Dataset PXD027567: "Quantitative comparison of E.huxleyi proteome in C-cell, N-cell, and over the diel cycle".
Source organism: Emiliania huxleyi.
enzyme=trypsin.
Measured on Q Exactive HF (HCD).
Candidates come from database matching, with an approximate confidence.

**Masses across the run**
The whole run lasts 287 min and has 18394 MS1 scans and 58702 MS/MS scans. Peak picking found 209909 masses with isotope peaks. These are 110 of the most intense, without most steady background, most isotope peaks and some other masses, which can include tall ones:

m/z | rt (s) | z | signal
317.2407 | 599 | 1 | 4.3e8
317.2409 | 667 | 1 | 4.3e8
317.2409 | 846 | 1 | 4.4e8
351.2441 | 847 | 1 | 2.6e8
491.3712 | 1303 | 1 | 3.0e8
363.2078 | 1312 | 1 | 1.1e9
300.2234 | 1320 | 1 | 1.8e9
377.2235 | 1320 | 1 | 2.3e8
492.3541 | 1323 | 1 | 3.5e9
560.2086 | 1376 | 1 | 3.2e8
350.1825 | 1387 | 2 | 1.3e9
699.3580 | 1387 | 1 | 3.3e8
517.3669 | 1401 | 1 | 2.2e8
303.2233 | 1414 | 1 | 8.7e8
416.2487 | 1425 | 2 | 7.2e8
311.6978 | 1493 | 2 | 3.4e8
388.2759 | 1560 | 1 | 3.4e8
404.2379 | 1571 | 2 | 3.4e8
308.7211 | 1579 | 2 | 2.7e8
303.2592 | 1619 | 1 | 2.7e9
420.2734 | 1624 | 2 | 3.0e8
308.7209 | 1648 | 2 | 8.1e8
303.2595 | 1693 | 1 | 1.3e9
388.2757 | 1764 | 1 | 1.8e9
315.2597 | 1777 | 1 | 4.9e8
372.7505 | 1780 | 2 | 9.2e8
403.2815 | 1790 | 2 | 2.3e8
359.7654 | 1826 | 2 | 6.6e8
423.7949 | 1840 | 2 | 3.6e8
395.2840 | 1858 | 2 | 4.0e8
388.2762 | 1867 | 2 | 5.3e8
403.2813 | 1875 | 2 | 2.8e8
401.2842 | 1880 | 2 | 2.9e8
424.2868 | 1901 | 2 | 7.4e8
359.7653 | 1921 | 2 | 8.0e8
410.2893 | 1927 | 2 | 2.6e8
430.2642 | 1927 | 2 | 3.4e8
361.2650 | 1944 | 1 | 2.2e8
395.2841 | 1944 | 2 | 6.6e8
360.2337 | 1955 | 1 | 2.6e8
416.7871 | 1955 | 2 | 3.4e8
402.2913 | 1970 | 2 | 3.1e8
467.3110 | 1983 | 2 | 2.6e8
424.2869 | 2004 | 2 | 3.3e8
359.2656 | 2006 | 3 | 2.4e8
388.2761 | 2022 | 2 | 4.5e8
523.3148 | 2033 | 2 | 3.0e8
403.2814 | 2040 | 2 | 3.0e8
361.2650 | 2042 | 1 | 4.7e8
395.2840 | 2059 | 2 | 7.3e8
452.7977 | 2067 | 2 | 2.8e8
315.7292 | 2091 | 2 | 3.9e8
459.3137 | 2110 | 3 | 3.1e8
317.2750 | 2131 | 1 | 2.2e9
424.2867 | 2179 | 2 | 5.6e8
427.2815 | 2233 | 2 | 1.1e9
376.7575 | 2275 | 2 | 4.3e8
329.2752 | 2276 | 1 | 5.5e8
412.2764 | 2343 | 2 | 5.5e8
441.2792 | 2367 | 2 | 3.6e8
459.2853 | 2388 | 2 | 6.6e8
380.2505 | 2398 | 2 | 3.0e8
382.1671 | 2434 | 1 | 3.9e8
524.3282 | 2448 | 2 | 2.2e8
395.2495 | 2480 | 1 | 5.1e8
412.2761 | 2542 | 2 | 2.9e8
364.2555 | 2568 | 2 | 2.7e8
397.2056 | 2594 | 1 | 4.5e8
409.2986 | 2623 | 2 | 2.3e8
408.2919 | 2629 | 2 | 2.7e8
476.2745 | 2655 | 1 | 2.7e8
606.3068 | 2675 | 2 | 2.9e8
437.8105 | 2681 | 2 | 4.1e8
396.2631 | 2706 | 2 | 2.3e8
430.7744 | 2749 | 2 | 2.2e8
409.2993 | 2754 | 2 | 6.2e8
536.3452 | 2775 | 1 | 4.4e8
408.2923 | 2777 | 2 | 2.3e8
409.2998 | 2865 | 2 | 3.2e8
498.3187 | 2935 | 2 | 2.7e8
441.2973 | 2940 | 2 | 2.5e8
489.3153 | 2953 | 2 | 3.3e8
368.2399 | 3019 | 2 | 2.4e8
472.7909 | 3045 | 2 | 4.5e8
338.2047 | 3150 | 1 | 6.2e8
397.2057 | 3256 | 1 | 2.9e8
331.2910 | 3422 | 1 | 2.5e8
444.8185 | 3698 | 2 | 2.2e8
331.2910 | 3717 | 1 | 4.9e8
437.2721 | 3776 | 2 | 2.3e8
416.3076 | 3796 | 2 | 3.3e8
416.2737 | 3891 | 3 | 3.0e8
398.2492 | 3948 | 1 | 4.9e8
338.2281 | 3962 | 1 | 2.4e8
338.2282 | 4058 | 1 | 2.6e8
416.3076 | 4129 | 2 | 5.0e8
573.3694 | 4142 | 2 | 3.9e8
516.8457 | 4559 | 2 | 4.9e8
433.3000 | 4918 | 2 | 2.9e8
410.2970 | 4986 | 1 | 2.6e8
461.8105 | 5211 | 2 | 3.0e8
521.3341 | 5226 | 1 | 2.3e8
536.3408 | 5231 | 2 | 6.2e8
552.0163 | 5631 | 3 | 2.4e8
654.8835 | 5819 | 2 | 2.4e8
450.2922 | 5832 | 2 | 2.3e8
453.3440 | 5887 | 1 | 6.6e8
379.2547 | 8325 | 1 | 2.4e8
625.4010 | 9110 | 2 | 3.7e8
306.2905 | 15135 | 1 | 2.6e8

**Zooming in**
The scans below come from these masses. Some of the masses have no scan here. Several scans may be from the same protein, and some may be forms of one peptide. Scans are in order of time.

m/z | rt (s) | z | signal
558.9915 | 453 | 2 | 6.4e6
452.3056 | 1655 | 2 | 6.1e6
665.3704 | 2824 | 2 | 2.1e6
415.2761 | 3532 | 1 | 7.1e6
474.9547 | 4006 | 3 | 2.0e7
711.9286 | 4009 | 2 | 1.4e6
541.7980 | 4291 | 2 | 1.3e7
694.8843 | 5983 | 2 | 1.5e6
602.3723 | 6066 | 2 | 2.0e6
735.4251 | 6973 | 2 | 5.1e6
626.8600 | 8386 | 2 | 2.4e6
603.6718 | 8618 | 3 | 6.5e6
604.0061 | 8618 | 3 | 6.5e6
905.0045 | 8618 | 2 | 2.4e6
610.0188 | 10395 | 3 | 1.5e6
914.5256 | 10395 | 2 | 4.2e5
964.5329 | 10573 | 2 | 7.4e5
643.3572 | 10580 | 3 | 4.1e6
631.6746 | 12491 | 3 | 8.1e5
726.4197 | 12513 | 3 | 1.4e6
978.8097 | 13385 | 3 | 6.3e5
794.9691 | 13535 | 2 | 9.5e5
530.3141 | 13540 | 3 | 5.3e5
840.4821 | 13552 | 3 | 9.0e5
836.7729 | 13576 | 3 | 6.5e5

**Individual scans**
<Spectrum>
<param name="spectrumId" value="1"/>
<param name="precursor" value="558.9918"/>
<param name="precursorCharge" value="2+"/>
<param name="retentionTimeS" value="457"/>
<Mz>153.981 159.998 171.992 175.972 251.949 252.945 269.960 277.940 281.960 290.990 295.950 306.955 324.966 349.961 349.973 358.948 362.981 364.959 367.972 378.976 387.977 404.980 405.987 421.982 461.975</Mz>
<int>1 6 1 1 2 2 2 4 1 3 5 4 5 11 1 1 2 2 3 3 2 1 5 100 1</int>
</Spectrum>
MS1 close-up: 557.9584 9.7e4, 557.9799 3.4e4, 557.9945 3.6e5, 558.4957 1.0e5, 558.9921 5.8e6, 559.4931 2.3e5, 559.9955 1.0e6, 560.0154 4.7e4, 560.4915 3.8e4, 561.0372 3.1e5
Candidates: unknown

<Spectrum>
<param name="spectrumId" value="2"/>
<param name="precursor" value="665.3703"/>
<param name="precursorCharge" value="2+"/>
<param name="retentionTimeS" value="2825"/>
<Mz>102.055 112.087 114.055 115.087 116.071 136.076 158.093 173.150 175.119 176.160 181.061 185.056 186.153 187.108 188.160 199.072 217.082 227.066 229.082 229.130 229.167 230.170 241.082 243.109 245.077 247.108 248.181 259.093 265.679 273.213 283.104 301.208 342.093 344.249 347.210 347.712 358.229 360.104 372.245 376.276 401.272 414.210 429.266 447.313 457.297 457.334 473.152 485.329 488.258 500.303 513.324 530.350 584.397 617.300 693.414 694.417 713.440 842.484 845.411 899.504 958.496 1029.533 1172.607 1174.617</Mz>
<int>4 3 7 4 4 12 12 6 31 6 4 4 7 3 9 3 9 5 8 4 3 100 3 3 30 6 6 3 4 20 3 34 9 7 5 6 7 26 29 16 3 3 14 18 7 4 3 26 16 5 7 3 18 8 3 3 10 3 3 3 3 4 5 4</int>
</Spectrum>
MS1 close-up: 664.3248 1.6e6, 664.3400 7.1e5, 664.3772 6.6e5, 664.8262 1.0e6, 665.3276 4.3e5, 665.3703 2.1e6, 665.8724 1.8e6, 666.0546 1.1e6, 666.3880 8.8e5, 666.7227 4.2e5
Candidates:
1. [+229.1629]-AALVEEGNAAR, 0.99
Source protein: Serine--tRNA ligase (EHUX00137_LOCUS40699, A0A6V2WQE6)
Ion assignments: {"imm E": 102.06, "imm R-NH3": 112.09, "y(1)-NH3": 158.09, "y(1)": 175.12, "y(2)-NH3": 229.13, "cleaved tag": 230.17, "internal GNA": 243.11, "a(1)": 273.21, "b(1)": 301.21, "a(2)": 344.25, "b(2)": 372.25, "y(4)-NH3": 414.21, "a(3)": 457.33, "b(3)": 485.33, "y(5)": 488.26, "b(4)": 584.40, "y(6)": 617.30, "b(5)": 713.44, "b(6)": 842.48, "y(8)": 845.41, "b(7)": 899.50, "y(9)": 958.50, "y(10)": 1029.53}

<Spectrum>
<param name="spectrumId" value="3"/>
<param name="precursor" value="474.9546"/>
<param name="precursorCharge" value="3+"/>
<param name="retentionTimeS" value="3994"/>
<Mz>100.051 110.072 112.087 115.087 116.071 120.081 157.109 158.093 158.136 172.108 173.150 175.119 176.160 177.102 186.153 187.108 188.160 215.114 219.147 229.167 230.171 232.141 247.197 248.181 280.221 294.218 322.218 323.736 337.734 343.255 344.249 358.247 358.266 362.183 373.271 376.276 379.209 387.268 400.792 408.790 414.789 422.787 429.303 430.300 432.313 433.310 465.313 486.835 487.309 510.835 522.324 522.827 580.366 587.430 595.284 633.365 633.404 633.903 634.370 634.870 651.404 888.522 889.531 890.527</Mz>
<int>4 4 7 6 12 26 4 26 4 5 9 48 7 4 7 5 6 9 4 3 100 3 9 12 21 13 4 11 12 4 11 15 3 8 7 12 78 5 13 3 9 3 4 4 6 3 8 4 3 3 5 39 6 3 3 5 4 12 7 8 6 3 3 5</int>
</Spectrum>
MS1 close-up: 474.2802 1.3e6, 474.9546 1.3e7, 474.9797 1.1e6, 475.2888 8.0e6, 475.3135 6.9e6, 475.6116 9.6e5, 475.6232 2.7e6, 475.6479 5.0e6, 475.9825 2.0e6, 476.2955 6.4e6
Candidates:
1. [+229.1629]-K[+229.1629]QLTDFGR, 0.99
Source protein: Large ribosomal subunit protein eL14 domain-containing protein (EMIHUDRAFT_441392, R1DEL6)
Ion assignments: {"imm R-NH3": 112.09, "imm F": 120.08, "y(1)-H2O": 157.11, "y(1)-NH3": 158.09, "y(1)": 175.12, "y(2)-NH3": 215.11, "cleaved tag": 230.17, "y(2)": 232.14, "b(1)^2+": 294.22, "b(2)^2+": 358.25, "y(3)-NH3": 362.18, "y(3)": 379.21, "b(3)^2+": 414.79, "b(4)^2+": 465.31, "b(5)^2+": 522.83, "b(1)": 587.43, "y(5)": 595.28}

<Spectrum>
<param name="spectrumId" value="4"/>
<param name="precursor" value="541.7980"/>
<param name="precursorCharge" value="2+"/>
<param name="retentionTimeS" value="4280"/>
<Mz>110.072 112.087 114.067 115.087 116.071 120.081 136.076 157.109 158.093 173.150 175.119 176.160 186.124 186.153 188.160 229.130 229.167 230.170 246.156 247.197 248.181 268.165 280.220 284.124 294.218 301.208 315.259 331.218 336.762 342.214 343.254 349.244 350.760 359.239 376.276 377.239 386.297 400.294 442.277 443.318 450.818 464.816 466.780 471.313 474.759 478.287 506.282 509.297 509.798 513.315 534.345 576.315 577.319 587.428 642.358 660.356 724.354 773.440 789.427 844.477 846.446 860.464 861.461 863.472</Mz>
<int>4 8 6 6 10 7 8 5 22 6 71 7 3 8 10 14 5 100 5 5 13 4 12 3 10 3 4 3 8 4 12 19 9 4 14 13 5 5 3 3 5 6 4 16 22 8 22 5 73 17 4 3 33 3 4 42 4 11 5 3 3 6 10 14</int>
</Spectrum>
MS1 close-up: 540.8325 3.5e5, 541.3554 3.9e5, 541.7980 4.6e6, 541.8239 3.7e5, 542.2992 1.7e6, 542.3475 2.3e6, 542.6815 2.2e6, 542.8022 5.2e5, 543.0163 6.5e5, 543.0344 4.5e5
Candidates:
1. [+229.1629]-FEAM[+15.9949]LAR, 0.95
Source protein: Large ribosomal subunit protein eL14 domain-containing protein (EMIHUDRAFT_441392, R1DEL6)
Ion assignments: {"imm R-NH3": 112.09, "imm F": 120.08, "y(1)-H2O": 157.11, "y(1)-NH3": 158.09, "y(1)": 175.12, "y(2)-NH3": 229.13, "cleaved tag": 230.17, "y(2)": 246.16, "y(3)-NH3": 342.21, "a(1)": 349.24, "y(3)": 359.24, "b(1)": 377.24, "y(4)-CH4SO": 442.28, "a(2)": 478.29, "b(2)": 506.28, "precursor-CH4SO^2+": 509.80, "y(5)-CH4SO": 513.32, "b(3)": 577.32, "y(6)-CH4SO": 642.36, "b(4)-CH4SO": 660.36, "b(4)": 724.35, "b(5)-CH4SO": 773.44, "b(6)-CH4SO": 844.48}

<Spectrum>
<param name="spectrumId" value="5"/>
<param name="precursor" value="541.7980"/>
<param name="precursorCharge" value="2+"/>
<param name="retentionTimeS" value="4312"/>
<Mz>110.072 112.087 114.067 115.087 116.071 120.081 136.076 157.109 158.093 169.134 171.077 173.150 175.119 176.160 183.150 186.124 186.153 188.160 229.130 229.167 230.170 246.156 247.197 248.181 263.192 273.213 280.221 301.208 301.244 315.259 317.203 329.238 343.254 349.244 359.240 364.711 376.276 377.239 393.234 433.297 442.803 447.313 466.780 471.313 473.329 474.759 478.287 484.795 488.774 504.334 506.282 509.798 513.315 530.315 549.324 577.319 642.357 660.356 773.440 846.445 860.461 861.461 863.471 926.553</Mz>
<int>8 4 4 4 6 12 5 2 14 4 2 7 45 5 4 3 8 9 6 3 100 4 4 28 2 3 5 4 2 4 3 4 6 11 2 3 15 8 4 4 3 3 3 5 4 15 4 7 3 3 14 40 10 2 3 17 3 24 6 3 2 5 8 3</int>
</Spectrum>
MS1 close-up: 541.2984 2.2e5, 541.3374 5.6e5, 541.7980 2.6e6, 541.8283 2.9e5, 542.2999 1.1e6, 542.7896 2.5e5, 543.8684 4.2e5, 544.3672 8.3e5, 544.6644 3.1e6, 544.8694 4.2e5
The same precursor as scan 4. The peaks in common include scan 4's b(1), b(2), b(3), y(1), y(2) and y(3).
Candidates:
1. [+229.1629]-FEAM[+15.9949]LAR, 0.95
Source protein: Large ribosomal subunit protein eL14 domain-containing protein (EMIHUDRAFT_441392, R1DEL6)
Ion assignments: {"imm R-NH3": 112.09, "imm F": 120.08, "y(1)-H2O": 157.11, "y(1)-NH3": 158.09, "y(1)": 175.12, "y(2)-NH3": 229.13, "cleaved tag": 230.17, "y(2)": 246.16, "a(1)": 349.24, "y(3)": 359.24, "b(1)": 377.24, "a(2)": 478.29, "b(2)": 506.28, "precursor-CH4SO^2+": 509.80, "y(5)-CH4SO": 513.32, "a(3)": 549.32, "b(3)": 577.32, "y(6)-CH4SO": 642.36, "b(4)-CH4SO": 660.36, "b(5)-CH4SO": 773.44}

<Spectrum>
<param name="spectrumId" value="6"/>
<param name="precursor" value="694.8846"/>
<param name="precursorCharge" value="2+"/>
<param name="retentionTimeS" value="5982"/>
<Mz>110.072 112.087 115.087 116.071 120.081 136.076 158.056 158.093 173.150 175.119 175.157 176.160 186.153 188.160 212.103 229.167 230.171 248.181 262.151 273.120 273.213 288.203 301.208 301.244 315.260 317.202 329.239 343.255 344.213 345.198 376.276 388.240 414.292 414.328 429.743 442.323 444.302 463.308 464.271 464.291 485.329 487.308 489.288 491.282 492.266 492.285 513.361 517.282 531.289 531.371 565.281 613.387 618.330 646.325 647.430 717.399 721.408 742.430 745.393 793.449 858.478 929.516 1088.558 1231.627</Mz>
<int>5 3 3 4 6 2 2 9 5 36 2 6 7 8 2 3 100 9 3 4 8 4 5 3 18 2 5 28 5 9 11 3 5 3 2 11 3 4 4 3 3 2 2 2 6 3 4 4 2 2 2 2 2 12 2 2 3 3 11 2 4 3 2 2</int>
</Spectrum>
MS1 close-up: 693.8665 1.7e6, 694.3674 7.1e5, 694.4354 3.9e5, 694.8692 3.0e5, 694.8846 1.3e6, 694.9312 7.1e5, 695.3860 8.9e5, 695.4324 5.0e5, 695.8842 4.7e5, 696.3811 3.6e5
Candidates:
1. [+229.1629]-ASEEVIAAVDR, 0.99
Source protein: Serine--tRNA ligase (EHUX00137_LOCUS40699, A0A6V2WQE6)
Ion assignments: {"imm R-NH3": 112.09, "y(1)-NH3": 158.09, "y(1)": 175.12, "cleaved tag": 230.17, "y(2)-NH3": 273.12, "a(1)": 273.21, "b(1)": 301.21, "b(2)": 388.24, "a(3)": 489.29, "y(9)-H2O^2+": 492.27, "b(3)": 517.28, "y(5)": 531.29, "a(4)": 618.33, "b(4)": 646.33, "a(5)": 717.40, "b(5)": 745.39, "b(6)": 858.48, "b(7)": 929.52, "y(10)": 1088.56}

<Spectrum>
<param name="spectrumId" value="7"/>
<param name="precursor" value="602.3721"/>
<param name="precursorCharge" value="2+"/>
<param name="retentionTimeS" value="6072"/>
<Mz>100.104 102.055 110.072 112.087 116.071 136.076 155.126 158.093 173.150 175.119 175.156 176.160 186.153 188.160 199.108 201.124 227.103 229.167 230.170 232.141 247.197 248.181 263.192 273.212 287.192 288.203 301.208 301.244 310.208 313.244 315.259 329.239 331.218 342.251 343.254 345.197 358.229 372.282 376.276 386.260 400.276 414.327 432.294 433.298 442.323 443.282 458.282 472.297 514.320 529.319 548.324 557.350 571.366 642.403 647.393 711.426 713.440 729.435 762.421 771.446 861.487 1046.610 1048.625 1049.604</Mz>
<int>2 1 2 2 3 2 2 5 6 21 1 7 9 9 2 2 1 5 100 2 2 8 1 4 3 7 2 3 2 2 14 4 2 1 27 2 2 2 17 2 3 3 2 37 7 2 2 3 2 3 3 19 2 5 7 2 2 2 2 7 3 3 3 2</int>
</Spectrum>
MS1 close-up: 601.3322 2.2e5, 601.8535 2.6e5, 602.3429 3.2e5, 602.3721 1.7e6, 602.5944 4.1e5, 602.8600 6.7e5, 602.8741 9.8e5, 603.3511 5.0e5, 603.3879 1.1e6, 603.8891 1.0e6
Candidates:
1. [+229.1629]-LVDVDGK[+229.1629], 0.90
Source protein: Actin-related protein 2 (ARP2, R1EGT7)
Ion assignments: {"cleaved tag": 230.17, "a(1)": 315.26, "b(1)": 343.25, "y(1)": 376.28, "a(2)": 414.33, "y(2)": 433.30, "b(2)": 442.32, "y(3)": 548.32, "b(3)": 557.35, "y(4)": 647.39, "y(5)": 762.42, "b(5)": 771.45, "y(6)": 861.49}

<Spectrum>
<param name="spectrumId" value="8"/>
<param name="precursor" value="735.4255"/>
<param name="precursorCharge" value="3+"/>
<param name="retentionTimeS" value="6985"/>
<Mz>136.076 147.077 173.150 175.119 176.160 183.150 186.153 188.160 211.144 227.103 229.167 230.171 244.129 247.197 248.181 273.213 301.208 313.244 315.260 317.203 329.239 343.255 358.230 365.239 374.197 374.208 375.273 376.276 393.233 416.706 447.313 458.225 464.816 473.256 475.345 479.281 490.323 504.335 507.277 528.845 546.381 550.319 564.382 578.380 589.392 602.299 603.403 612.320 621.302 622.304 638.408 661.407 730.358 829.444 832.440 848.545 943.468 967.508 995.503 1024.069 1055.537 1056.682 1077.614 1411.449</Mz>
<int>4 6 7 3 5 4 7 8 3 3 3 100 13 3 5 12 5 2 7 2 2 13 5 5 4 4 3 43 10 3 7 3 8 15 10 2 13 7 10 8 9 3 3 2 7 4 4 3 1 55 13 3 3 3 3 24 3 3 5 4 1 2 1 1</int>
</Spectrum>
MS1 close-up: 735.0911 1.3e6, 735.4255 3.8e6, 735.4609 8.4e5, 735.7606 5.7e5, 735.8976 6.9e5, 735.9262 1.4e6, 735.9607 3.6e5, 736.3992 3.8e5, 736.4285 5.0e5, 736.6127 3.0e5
Candidates:
1. [+229.1629]-AGDEAGAAALK[+229.1629]EDVAK[+229.1629] via the M+1 peak, 0.99
Source protein: Serine--tRNA ligase (EHUX00137_LOCUS40699, A0A6V2WQE6)
Ion assignments: {"cleaved tag": 230.17, "a(1)": 273.21, "b(1)": 301.21, "b(2)": 358.23, "y(1)": 376.28, "y(2)": 447.31, "b(3)": 473.26, "y(3)": 546.38, "b(4)": 602.30, "y(4)": 661.41, "b(6)": 730.36, "b(13)^2+": 829.44, "b(9)": 943.47}

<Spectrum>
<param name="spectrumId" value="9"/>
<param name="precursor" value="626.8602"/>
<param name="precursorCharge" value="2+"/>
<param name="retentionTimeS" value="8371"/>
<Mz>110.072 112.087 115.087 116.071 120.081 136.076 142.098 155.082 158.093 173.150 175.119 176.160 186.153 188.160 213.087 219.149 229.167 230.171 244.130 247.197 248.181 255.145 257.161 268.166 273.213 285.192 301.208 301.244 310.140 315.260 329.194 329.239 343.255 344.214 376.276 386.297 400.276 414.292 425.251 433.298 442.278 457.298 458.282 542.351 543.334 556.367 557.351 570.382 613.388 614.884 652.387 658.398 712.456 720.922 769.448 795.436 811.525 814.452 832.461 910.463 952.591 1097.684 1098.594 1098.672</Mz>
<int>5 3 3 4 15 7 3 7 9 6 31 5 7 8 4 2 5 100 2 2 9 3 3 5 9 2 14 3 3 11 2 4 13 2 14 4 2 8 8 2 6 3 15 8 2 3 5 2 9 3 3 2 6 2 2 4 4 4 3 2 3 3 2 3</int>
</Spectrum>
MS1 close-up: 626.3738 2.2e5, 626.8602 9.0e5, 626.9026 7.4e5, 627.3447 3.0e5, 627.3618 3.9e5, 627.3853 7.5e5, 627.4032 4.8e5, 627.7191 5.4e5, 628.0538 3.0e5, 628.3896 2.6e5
Candidates:
1. [+229.1629]-LDVTSSFVR, 0.99
Source protein: acetylglutamate kinase (EMIHUDRAFT_434520, R1D4Y0)
Ion assignments: {"imm R-NH3": 112.09, "imm F": 120.08, "y(1)-NH3": 158.09, "y(1)": 175.12, "cleaved tag": 230.17, "y(2)-NH3": 257.16, "a(1)": 315.26, "b(1)": 343.26, "b(2)": 458.28, "b(3)": 557.35, "b(4)": 658.40, "y(7)": 795.44, "b(6)-H2O": 814.45, "b(6)": 832.46, "y(8)": 910.46}

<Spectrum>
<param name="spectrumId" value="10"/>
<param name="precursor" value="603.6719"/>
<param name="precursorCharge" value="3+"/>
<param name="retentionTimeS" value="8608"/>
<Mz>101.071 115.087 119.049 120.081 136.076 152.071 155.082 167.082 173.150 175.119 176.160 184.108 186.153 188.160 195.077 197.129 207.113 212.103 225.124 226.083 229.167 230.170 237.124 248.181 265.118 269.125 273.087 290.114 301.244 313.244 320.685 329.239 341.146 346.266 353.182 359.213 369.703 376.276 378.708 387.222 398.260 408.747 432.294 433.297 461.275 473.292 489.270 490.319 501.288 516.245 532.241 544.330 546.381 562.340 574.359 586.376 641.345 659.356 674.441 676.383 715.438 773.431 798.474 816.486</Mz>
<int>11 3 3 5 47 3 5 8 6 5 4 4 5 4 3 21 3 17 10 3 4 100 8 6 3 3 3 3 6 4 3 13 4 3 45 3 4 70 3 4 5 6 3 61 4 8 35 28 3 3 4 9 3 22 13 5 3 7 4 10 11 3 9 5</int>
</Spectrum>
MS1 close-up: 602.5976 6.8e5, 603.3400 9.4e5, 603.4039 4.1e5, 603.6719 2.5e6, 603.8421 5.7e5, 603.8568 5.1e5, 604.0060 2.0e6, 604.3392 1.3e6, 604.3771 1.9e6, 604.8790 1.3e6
Candidates:
1. [+229.1629]-VC[+57.0215]LITYGPNEGK[+229.1629], 0.99
Source protein: Large ribosomal subunit protein eL14 domain-containing protein (EMIHUDRAFT_441392, R1DEL6)
Ion assignments: {"imm Y": 136.08, "internal GP": 155.08, "internal PN-CO": 184.11, "internal PN": 212.10, "cleaved tag": 230.17, "internal TY-CO": 237.12, "internal TY": 265.12, "internal GPN": 269.13, "a(1)": 301.24, "b(1)": 329.24, "internal PNE": 341.15, "y(1)": 376.28, "y(5)-NH3^2+": 378.71, "y(5)^2+": 387.22, "y(2)": 433.30, "a(2)": 461.28, "b(2)": 489.27, "y(3)-H2O": 544.33, "y(3)": 562.34, "a(3)": 574.36, "y(4)-NH3": 659.36, "y(4)": 676.38, "b(4)": 715.44, "y(5)": 773.43, "b(5)-H2O": 798.47, "b(5)": 816.49}

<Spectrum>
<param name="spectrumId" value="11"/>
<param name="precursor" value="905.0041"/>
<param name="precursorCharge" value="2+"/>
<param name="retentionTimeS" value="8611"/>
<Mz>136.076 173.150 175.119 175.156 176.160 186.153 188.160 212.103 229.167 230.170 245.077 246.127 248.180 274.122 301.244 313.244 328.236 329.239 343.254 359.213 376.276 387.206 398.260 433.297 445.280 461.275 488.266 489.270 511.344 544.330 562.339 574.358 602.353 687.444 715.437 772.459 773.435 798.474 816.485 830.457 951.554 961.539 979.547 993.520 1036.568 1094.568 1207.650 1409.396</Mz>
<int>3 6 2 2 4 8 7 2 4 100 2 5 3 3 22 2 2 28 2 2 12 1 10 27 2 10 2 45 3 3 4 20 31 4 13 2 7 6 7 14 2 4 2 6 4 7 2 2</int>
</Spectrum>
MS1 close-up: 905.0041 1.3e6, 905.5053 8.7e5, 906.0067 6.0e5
Same neutral mass as scan 10, at another charge and at about the same time. The peaks in common include that scan's b(1), b(2), b(4), b(5), y(1), y(2), y(3) and y(5).
Candidates:
1. [+229.1629]-VC[+57.0215]LITYGPNEGK[+229.1629], 0.99
Source protein: Large ribosomal subunit protein eL14 domain-containing protein (EMIHUDRAFT_441392, R1DEL6)
Ion assignments: {"imm Y": 136.08, "internal PN": 212.10, "cleaved tag": 230.17, "internal C[+57.0215]L-CO": 246.13, "internal C[+57.0215]L": 274.12, "a(1)": 301.24, "b(1)": 329.24, "y(1)": 376.28, "internal C[+57.0215]LI": 387.21, "y(2)": 433.30, "a(2)": 461.28, "b(2)": 489.27, "y(3)-H2O": 544.33, "y(3)": 562.34, "a(3)": 574.36, "b(3)": 602.35, "a(4)": 687.44, "b(4)": 715.44, "y(5)": 773.44, "b(5)-H2O": 798.47, "b(5)": 816.49, "y(6)": 830.46, "a(6)": 951.55, "b(6)-H2O": 961.54, "b(6)": 979.55, "y(7)": 993.52, "b(7)": 1036.57, "y(8)": 1094.57, "y(9)": 1207.65}

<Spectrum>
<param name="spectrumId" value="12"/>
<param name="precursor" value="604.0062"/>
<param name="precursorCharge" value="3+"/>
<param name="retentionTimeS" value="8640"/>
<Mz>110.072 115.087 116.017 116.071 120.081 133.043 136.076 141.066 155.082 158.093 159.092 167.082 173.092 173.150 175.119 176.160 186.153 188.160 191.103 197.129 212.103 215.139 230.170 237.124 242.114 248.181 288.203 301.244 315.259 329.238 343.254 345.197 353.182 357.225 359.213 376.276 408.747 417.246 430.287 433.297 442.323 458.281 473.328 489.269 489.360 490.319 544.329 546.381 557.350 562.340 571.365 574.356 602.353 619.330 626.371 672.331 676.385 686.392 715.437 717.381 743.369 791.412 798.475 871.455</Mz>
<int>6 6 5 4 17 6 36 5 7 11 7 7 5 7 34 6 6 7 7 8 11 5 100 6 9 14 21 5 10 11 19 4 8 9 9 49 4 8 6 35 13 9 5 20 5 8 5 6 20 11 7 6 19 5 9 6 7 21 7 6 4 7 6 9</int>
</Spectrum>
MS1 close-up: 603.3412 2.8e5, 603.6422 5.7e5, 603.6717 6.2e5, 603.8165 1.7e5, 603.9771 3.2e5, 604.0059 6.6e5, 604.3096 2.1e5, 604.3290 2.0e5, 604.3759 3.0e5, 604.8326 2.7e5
Candidates:
1. [+229.1629]-VC[+57.0215]LITYGPNEGK[+229.1629] via the M+1 peak, 0.99
Source protein: Large ribosomal subunit protein eL14 domain-containing protein (EMIHUDRAFT_441392, R1DEL6)
Ion assignments: {"imm C(cam)": 133.04, "imm Y": 136.08, "cleaved tag": 230.17, "a(1)": 301.24, "b(1)": 329.24, "y(1)": 376.28, "y(2)": 433.30, "b(2)": 489.27, "y(3)-H2O": 544.33, "y(3)": 562.34, "a(3)": 574.36, "b(3)": 602.35, "y(4)": 676.39, "b(4)": 715.44, "b(5)-H2O": 798.48}

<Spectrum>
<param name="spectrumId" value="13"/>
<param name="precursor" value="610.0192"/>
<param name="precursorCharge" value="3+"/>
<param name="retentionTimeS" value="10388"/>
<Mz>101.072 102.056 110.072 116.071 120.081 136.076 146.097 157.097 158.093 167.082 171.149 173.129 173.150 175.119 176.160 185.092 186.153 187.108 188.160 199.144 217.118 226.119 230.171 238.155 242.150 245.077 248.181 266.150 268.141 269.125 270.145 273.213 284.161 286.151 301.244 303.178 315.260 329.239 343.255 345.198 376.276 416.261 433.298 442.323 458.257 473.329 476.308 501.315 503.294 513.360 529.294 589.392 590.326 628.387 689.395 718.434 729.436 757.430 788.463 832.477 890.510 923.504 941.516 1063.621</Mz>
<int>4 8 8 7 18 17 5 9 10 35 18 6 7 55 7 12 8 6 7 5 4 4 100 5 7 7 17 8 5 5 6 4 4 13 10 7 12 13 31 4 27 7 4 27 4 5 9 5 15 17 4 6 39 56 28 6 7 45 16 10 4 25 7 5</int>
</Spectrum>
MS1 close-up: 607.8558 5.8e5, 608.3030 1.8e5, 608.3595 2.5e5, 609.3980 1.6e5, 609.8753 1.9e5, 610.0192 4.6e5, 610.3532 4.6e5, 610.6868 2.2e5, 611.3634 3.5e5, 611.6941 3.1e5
Candidates:
1. [+229.1629]-LVADEPSVVVSSLQR, 0.99
Source protein: Serine--tRNA ligase (EHUX00137_LOCUS40699, A0A6V2WQE6)
Ion assignments: {"imm Q": 101.07, "imm E": 102.06, "internal PS-CO": 157.10, "y(1)-NH3": 158.09, "internal PS-H2O": 167.08, "internal VV-CO": 171.15, "y(1)": 175.12, "internal PS": 185.09, "internal SV": 187.11, "internal VV": 199.14, "cleaved tag": 230.17, "internal LQ": 242.15, "internal DE": 245.08, "internal PSV-H2O": 266.15, "internal PSV": 284.16, "y(2)-NH3": 286.15, "y(2)": 303.18, "a(1)": 315.26, "b(1)": 343.26, "y(6)^2+": 345.20, "y(3)": 416.26, "b(2)": 442.32, "y(4)": 503.29, "b(3)": 513.36, "y(5)": 590.33, "b(4)": 628.39, "y(6)": 689.40, "a(5)": 729.44, "b(5)": 757.43, "y(7)": 788.46, "b(7)-H2O": 923.50, "b(7)": 941.52}

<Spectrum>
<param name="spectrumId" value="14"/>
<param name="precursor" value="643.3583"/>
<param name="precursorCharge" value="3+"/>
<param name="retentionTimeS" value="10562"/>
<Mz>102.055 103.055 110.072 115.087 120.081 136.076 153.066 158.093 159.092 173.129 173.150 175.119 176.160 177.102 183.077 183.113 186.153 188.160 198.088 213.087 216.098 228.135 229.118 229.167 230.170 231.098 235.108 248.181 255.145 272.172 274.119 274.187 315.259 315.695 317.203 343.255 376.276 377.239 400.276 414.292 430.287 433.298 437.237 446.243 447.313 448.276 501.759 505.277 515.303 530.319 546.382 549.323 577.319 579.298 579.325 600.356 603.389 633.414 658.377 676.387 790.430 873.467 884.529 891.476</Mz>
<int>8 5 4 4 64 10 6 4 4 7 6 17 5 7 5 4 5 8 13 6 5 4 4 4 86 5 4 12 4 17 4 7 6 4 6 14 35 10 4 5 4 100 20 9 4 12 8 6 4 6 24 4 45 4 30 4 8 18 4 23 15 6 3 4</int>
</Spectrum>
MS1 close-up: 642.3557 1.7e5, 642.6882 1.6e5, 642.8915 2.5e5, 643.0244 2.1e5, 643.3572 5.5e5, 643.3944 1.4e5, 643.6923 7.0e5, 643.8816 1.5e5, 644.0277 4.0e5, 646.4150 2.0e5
Candidates:
1. [+229.1629]-FAEVNTEAGFSLGK[+229.1629], 0.99
Source protein: Uncharacterized protein (EMIHUDRAFT_464287, R1C2U0)
Ion assignments: {"imm E": 102.06, "imm F": 120.08, "internal NT-H2O": 198.09, "internal TE-H2O": 213.09, "internal NT": 216.10, "internal EV": 229.12, "cleaved tag": 230.17, "internal TE": 231.10, "internal FS": 235.11, "y(1)": 376.28, "b(1)": 377.24, "y(2)": 433.30, "b(2)": 448.28, "y(3)": 546.38, "a(3)": 549.32, "b(3)": 577.32, "y(4)": 633.41, "b(4)-H2O": 658.38, "b(4)": 676.39, "b(5)": 790.43, "b(6)-H2O": 873.47, "b(6)": 891.48}

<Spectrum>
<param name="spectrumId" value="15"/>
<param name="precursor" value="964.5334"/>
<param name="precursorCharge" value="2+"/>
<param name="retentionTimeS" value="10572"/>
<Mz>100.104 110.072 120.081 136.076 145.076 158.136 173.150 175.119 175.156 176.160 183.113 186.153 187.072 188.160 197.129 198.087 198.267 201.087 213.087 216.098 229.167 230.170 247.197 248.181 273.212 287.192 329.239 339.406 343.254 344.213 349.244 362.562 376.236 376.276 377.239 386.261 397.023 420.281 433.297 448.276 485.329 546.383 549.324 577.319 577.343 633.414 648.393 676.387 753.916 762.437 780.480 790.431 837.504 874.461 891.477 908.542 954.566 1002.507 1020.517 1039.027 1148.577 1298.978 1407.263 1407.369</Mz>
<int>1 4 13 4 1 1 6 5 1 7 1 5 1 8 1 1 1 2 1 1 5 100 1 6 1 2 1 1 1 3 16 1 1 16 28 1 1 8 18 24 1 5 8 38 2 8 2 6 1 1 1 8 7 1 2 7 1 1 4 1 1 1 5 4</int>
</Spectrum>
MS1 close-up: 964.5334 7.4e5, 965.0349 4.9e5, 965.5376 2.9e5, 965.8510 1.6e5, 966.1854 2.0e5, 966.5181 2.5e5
Same neutral mass as scan 14, at another charge and at about the same time. Shared peaks include scan 14's b(3), b(4), b(5), b(6), y(1), y(2), y(3) and y(4).
Candidates:
1. [+229.1629]-FAEVNTEAGFSLGK[+229.1629], 0.99
Source protein: Uncharacterized protein (EMIHUDRAFT_464287, R1C2U0)
Ion assignments: {"imm F": 120.08, "internal NT-H2O": 198.09, "internal AE": 201.09, "internal NT": 216.10, "cleaved tag": 230.17, "a(1)": 349.24, "y(1)": 376.28, "b(1)": 377.24, "a(2)": 420.28, "y(2)": 433.30, "b(2)": 448.28, "y(3)": 546.38, "a(3)": 549.32, "b(3)": 577.32, "y(4)": 633.41, "a(4)": 648.39, "b(4)": 676.39, "a(5)": 762.44, "y(5)": 780.48, "b(5)": 790.43, "y(6)": 837.50, "b(6)": 891.48, "y(7)": 908.54, "b(7)-H2O": 1002.51, "b(7)": 1020.52, "b(9)": 1148.58}

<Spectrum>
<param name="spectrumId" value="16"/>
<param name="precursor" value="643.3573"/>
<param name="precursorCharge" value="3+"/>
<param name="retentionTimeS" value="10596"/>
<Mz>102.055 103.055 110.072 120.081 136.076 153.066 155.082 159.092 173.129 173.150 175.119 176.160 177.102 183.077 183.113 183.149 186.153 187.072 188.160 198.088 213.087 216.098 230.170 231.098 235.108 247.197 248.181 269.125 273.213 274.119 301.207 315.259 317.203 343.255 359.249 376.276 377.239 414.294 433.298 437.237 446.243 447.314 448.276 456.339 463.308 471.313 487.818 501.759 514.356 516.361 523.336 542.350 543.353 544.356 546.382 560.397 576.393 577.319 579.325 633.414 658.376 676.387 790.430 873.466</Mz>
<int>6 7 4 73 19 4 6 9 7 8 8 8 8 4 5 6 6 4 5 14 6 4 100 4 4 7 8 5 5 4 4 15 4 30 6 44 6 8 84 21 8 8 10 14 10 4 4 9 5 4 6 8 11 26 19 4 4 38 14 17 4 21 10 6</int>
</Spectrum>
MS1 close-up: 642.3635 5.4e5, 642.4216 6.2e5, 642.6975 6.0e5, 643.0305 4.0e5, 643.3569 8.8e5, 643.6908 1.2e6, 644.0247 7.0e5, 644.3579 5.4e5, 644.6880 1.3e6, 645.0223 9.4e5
Same neutral mass as scan 15, at another charge and at about the same time. The peaks in common include that scan's b(2), b(3), b(4), b(5), y(1), y(2), y(3) and y(4).
Candidates:
1. [+229.1629]-FAEVNTEAGFSLGK[+229.1629], 0.99
Source protein: Uncharacterized protein (EMIHUDRAFT_464287, R1C2U0)
Ion assignments: {"imm E": 102.06, "imm F": 120.08, "cleaved tag": 230.17, "y(1)-NH3": 359.25, "y(1)": 376.28, "b(1)": 377.24, "y(2)": 433.30, "b(2)": 448.28, "y(3)": 546.38, "b(3)": 577.32, "y(4)": 633.41, "b(4)-H2O": 658.38, "b(4)": 676.39, "b(5)": 790.43, "b(6)-H2O": 873.47}

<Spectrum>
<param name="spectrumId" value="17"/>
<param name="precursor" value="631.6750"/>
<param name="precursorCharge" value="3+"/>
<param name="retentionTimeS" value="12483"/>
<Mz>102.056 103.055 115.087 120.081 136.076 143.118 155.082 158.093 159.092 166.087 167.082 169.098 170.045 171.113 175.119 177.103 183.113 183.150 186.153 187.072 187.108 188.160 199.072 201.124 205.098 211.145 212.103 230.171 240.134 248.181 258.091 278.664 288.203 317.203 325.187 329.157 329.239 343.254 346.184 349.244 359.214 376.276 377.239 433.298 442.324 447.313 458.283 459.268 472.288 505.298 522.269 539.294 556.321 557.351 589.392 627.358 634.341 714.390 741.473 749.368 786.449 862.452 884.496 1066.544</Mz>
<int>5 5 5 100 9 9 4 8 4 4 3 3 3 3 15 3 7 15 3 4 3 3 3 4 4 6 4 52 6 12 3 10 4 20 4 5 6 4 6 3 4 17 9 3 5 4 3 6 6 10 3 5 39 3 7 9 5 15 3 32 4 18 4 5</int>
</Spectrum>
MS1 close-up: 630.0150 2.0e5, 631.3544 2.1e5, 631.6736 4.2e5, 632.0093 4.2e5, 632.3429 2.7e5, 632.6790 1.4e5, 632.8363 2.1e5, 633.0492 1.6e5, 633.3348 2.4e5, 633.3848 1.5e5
Candidates:
1. [+229.1629]-FQEDLFGLSAPLNGR, 0.99
Source protein: Serine--tRNA ligase (EHUX00137_LOCUS40699, A0A6V2WQE6)
Ion assignments: {"imm E": 102.06, "imm F": 120.08, "internal GL-CO": 143.12, "y(1)-NH3": 158.09, "internal AP": 169.10, "internal GL": 171.11, "y(1)": 175.12, "internal FG-CO": 177.10, "internal LS-H2O": 183.11, "internal PL-CO": 183.15, "internal LS": 201.12, "internal FG": 205.10, "internal PL": 211.15, "cleaved tag": 230.17, "y(5)^2+": 278.66, "internal PLN": 325.19, "y(3)-NH3": 329.16, "y(3)": 346.18, "a(1)": 349.24, "b(1)": 377.24, "y(4)": 459.27, "b(2)": 505.30, "y(5)-NH3": 539.29, "y(5)": 556.32, "y(6)": 627.36, "b(3)": 634.34, "y(7)": 714.39, "b(4)": 749.37, "b(5)": 862.45, "y(9)": 884.50, "b(7)": 1066.54}

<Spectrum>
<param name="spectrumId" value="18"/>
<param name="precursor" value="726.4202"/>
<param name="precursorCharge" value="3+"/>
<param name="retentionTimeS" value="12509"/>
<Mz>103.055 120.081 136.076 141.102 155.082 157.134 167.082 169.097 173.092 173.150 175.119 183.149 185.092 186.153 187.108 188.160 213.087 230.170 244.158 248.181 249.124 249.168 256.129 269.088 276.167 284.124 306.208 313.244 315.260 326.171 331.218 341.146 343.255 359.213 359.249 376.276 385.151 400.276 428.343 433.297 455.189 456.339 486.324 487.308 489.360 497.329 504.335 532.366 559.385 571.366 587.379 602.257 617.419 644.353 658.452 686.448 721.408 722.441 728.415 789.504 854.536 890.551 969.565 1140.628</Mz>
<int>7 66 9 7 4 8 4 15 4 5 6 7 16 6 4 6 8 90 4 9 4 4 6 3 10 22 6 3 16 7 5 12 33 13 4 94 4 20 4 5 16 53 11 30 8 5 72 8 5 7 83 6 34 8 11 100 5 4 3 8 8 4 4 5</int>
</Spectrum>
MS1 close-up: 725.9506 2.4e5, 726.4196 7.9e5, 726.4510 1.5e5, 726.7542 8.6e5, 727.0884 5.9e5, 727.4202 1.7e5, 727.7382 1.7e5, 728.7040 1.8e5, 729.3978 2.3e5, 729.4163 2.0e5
Candidates: none found

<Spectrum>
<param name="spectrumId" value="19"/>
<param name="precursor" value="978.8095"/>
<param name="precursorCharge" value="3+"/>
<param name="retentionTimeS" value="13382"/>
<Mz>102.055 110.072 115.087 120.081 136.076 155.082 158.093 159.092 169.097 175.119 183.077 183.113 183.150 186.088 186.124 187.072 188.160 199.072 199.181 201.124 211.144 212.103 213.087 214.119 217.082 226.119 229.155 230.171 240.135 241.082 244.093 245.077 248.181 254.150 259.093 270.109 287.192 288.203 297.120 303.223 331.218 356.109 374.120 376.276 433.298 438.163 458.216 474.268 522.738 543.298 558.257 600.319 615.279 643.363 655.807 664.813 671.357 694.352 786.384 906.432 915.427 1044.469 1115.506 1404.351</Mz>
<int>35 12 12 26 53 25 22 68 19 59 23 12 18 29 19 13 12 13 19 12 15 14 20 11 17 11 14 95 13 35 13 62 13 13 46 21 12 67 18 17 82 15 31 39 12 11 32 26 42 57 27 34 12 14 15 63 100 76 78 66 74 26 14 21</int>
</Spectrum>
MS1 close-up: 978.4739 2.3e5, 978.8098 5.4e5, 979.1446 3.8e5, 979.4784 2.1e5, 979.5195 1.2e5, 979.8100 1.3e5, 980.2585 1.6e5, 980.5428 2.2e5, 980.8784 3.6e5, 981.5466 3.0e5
Candidates:
1. [+229.1629]-TPDGADEEANVILSEWAPDGYGELR via the M+1 peak, 0.99
Source protein: Serine--tRNA ligase (EHUX00137_LOCUS40699, A0A6V2WQE6)
Ion assignments: {"imm E": 102.06, "imm Y": 136.08, "y(1)-NH3": 158.09, "imm W": 159.09, "internal AP": 169.10, "y(1)": 175.12, "internal LS-H2O": 183.11, "internal AN": 186.09, "internal NV-CO": 186.12, "internal AD": 187.07, "internal SE-H2O": 199.07, "internal LS": 201.12, "internal PD": 213.09, "internal NV": 214.12, "internal SE": 217.08, "cleaved tag": 230.17, "internal EE-H2O": 241.08, "internal DGA": 244.09, "internal DE": 245.08, "internal EE": 259.09, "internal PDG": 270.11, "y(2)": 288.20, "a(1)": 303.22, "b(1)": 331.22, "internal DEE-H2O": 356.11, "internal DEE": 374.12, "y(4)": 474.27, "b(3)": 543.30, "b(4)": 600.32, "a(5)": 643.36, "b(5)": 671.36, "y(6)": 694.35, "b(6)": 786.38, "y(8)": 906.43, "b(7)": 915.43, "b(8)": 1044.47, "b(9)": 1115.51}

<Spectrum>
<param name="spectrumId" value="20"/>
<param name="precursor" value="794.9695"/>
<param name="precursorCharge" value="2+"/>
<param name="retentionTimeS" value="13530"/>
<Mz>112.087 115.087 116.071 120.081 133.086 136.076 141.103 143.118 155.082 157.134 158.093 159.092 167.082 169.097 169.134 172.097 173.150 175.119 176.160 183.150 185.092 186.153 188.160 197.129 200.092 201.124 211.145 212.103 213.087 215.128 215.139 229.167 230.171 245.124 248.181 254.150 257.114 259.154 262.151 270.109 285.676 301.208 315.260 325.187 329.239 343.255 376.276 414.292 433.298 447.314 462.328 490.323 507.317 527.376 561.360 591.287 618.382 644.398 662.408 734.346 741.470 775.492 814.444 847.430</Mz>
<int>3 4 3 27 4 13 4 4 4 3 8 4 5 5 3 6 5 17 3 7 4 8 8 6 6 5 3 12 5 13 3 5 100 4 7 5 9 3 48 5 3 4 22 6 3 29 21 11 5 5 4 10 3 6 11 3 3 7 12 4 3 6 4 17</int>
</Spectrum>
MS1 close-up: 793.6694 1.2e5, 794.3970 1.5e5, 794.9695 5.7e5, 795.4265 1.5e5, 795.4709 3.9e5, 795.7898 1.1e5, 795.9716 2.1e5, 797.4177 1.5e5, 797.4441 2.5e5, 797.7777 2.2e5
Candidates:
1. [+229.1629]-LFATLPNLLDSR, 0.85
Source protein: Serine--tRNA ligase (EHUX00137_LOCUS40699, A0A6V2WQE6)
Ion assignments: {"imm R-NH3": 112.09, "imm F": 120.08, "y(1)-NH3": 158.09, "y(1)": 175.12, "cleaved tag": 230.17, "y(2)-NH3": 245.12, "y(2)": 262.15, "a(1)": 315.26, "internal LPN": 325.19, "b(1)": 343.26, "a(2)": 462.33, "b(2)": 490.32, "b(3)": 561.36, "b(4)-H2O": 644.40, "b(4)": 662.41, "b(5)": 775.49, "y(7)": 814.44}

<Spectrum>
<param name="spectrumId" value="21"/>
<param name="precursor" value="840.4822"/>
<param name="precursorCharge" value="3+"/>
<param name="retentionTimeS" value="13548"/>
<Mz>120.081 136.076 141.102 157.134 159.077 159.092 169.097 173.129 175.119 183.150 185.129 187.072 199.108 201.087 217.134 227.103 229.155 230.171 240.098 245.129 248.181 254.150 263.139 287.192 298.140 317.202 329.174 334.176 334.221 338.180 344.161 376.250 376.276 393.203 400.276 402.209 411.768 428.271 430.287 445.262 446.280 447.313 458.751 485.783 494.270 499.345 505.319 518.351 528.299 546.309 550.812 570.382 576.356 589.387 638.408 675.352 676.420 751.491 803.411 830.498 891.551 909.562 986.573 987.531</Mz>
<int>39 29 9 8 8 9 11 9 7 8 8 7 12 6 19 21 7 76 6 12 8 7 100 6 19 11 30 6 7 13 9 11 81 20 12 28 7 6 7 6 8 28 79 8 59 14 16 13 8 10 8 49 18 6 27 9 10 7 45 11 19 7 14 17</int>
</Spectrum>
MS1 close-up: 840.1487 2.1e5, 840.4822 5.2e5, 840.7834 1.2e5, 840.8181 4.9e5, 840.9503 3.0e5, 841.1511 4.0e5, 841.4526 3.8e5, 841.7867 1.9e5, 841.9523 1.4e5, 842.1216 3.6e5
Candidates:
1. [+229.1629]-PTPLIASIAGSSQPFFSAAAK[+229.1629], 0.99
Source protein: Uncharacterized protein (EMIHUDRAFT_464287, R1C2U0)
Ion assignments: {"imm F": 120.08, "cleaved tag": 230.17, "y(1)": 376.28, "a(2)": 400.28, "b(2)": 428.27, "y(2)-NH3": 430.29, "y(2)": 447.31, "y(7)^2+": 485.78, "y(3)": 518.35, "y(4)": 589.39, "b(4)": 638.41, "y(5)": 676.42, "b(5)": 751.49, "b(7)-H2O": 891.55, "b(7)": 909.56}

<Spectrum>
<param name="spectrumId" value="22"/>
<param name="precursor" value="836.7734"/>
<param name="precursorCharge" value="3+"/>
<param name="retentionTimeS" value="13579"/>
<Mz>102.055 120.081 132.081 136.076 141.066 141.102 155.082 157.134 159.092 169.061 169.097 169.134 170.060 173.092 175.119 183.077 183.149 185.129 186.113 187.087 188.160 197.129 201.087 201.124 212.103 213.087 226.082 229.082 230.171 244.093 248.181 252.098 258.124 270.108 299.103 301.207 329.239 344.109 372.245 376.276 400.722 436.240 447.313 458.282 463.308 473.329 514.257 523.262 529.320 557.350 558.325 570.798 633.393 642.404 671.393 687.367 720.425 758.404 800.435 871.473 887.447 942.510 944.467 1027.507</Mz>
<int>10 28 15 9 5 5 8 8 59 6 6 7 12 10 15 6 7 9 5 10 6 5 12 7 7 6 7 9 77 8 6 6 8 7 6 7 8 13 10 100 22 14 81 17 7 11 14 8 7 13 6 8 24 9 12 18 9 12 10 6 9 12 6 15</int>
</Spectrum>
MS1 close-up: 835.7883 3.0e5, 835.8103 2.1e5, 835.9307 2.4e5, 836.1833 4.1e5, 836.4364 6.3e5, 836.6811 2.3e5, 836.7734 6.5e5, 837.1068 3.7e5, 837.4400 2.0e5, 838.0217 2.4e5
Candidates:
1. [+229.1629]-AAWEAEGTLAAWEATSWAK[+229.1629] via the M+1 peak, 0.99
Source protein: Large ribosomal subunit protein eL14 domain-containing protein (EMIHUDRAFT_441392, R1DEL6)
Ion assignments: {"imm E": 102.06, "imm W": 159.09, "cleaved tag": 230.17, "b(1)": 301.21, "b(2)": 372.25, "y(1)": 376.28, "y(2)": 447.31, "b(3)": 558.33, "y(3)": 633.39, "b(4)": 687.37, "y(4)": 720.43, "b(5)": 758.40, "b(6)": 887.45, "b(7)": 944.47, "b(8)-H2O": 1027.51}

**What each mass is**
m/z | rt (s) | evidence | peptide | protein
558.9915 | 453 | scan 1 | unknown | -
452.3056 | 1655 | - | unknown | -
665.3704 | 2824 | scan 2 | [+229.1629]-AALVEEGNAAR | Serine--tRNA ligase (A0A6V2WQE6)
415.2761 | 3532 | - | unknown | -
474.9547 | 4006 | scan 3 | [+229.1629]-K[+229.1629]QLTDFGR | Large ribosomal subunit protein eL14 domain-containing protein (R1DEL6)
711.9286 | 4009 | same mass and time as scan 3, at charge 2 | [+229.1629]-K[+229.1629]QLTDFGR | Large ribosomal subunit protein eL14 domain-containing protein (R1DEL6)
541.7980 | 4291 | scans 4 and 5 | [+229.1629]-FEAM[+15.9949]LAR | Large ribosomal subunit protein eL14 domain-containing protein (R1DEL6)
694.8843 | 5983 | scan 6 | [+229.1629]-ASEEVIAAVDR | Serine--tRNA ligase (A0A6V2WQE6)
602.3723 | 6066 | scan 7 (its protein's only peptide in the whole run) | [+229.1629]-LVDVDGK[+229.1629] | ARP2 (rests on one peptide)
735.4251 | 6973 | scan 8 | [+229.1629]-AGDEAGAAALK[+229.1629]EDVAK[+229.1629] via the M+1 peak | Serine--tRNA ligase (A0A6V2WQE6)
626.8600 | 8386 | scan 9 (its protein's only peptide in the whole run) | [+229.1629]-LDVTSSFVR | acetylglutamate kinase (R1D4Y0) (rests on one peptide)
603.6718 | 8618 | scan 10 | [+229.1629]-VC[+57.0215]LITYGPNEGK[+229.1629] | Large ribosomal subunit protein eL14 domain-containing protein (R1DEL6)
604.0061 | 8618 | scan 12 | [+229.1629]-VC[+57.0215]LITYGPNEGK[+229.1629] via the M+1 peak | Large ribosomal subunit protein eL14 domain-containing protein (R1DEL6)
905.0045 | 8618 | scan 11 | [+229.1629]-VC[+57.0215]LITYGPNEGK[+229.1629] | Large ribosomal subunit protein eL14 domain-containing protein (R1DEL6)
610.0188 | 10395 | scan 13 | [+229.1629]-LVADEPSVVVSSLQR | Serine--tRNA ligase (A0A6V2WQE6)
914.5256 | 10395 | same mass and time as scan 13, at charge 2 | [+229.1629]-LVADEPSVVVSSLQR | Serine--tRNA ligase (A0A6V2WQE6)
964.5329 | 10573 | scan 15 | [+229.1629]-FAEVNTEAGFSLGK[+229.1629] | Uncharacterized protein (R1C2U0)
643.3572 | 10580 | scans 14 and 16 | [+229.1629]-FAEVNTEAGFSLGK[+229.1629] | Uncharacterized protein (R1C2U0)
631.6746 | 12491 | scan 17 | [+229.1629]-FQEDLFGLSAPLNGR | Serine--tRNA ligase (A0A6V2WQE6)
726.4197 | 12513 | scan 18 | unknown | -
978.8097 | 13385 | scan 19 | [+229.1629]-TPDGADEEANVILSEWAPDGYGELR via the M+1 peak | Serine--tRNA ligase (A0A6V2WQE6)
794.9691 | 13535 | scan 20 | [+229.1629]-LFATLPNLLDSR | Serine--tRNA ligase (A0A6V2WQE6)
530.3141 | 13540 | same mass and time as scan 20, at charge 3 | [+229.1629]-LFATLPNLLDSR | Serine--tRNA ligase (A0A6V2WQE6)
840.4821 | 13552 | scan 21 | [+229.1629]-PTPLIASIAGSSQPFFSAAAK[+229.1629] | Uncharacterized protein (R1C2U0)
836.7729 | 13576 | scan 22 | [+229.1629]-AAWEAEGTLAAWEATSWAK[+229.1629] via the M+1 peak | Large ribosomal subunit protein eL14 domain-containing protein (R1DEL6)

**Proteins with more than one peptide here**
- Scans 2, 6, 8, 13, 17, 19 and 20: 7 peptides of Serine--tRNA ligase (EHUX00137_LOCUS40699, A0A6V2WQE6). These scans cover residues 87-101, 104-114, 123-133, 149-164, 186-222 and 302-316 of its 523 residues.
- Scans 3, 4, 5, 10, 11, 12 and 22: 4 peptides of Large ribosomal subunit protein eL14 domain-containing protein (EMIHUDRAFT_441392, R1DEL6). These scans cover residues 12-23, 78-96 and 105-119 of its 130 residues.
- Scans 14, 15, 16 and 21: 2 peptides of Uncharacterized protein (EMIHUDRAFT_464287, R1C2U0). These scans cover residues 156-169 and 205-225 of its 275 residues.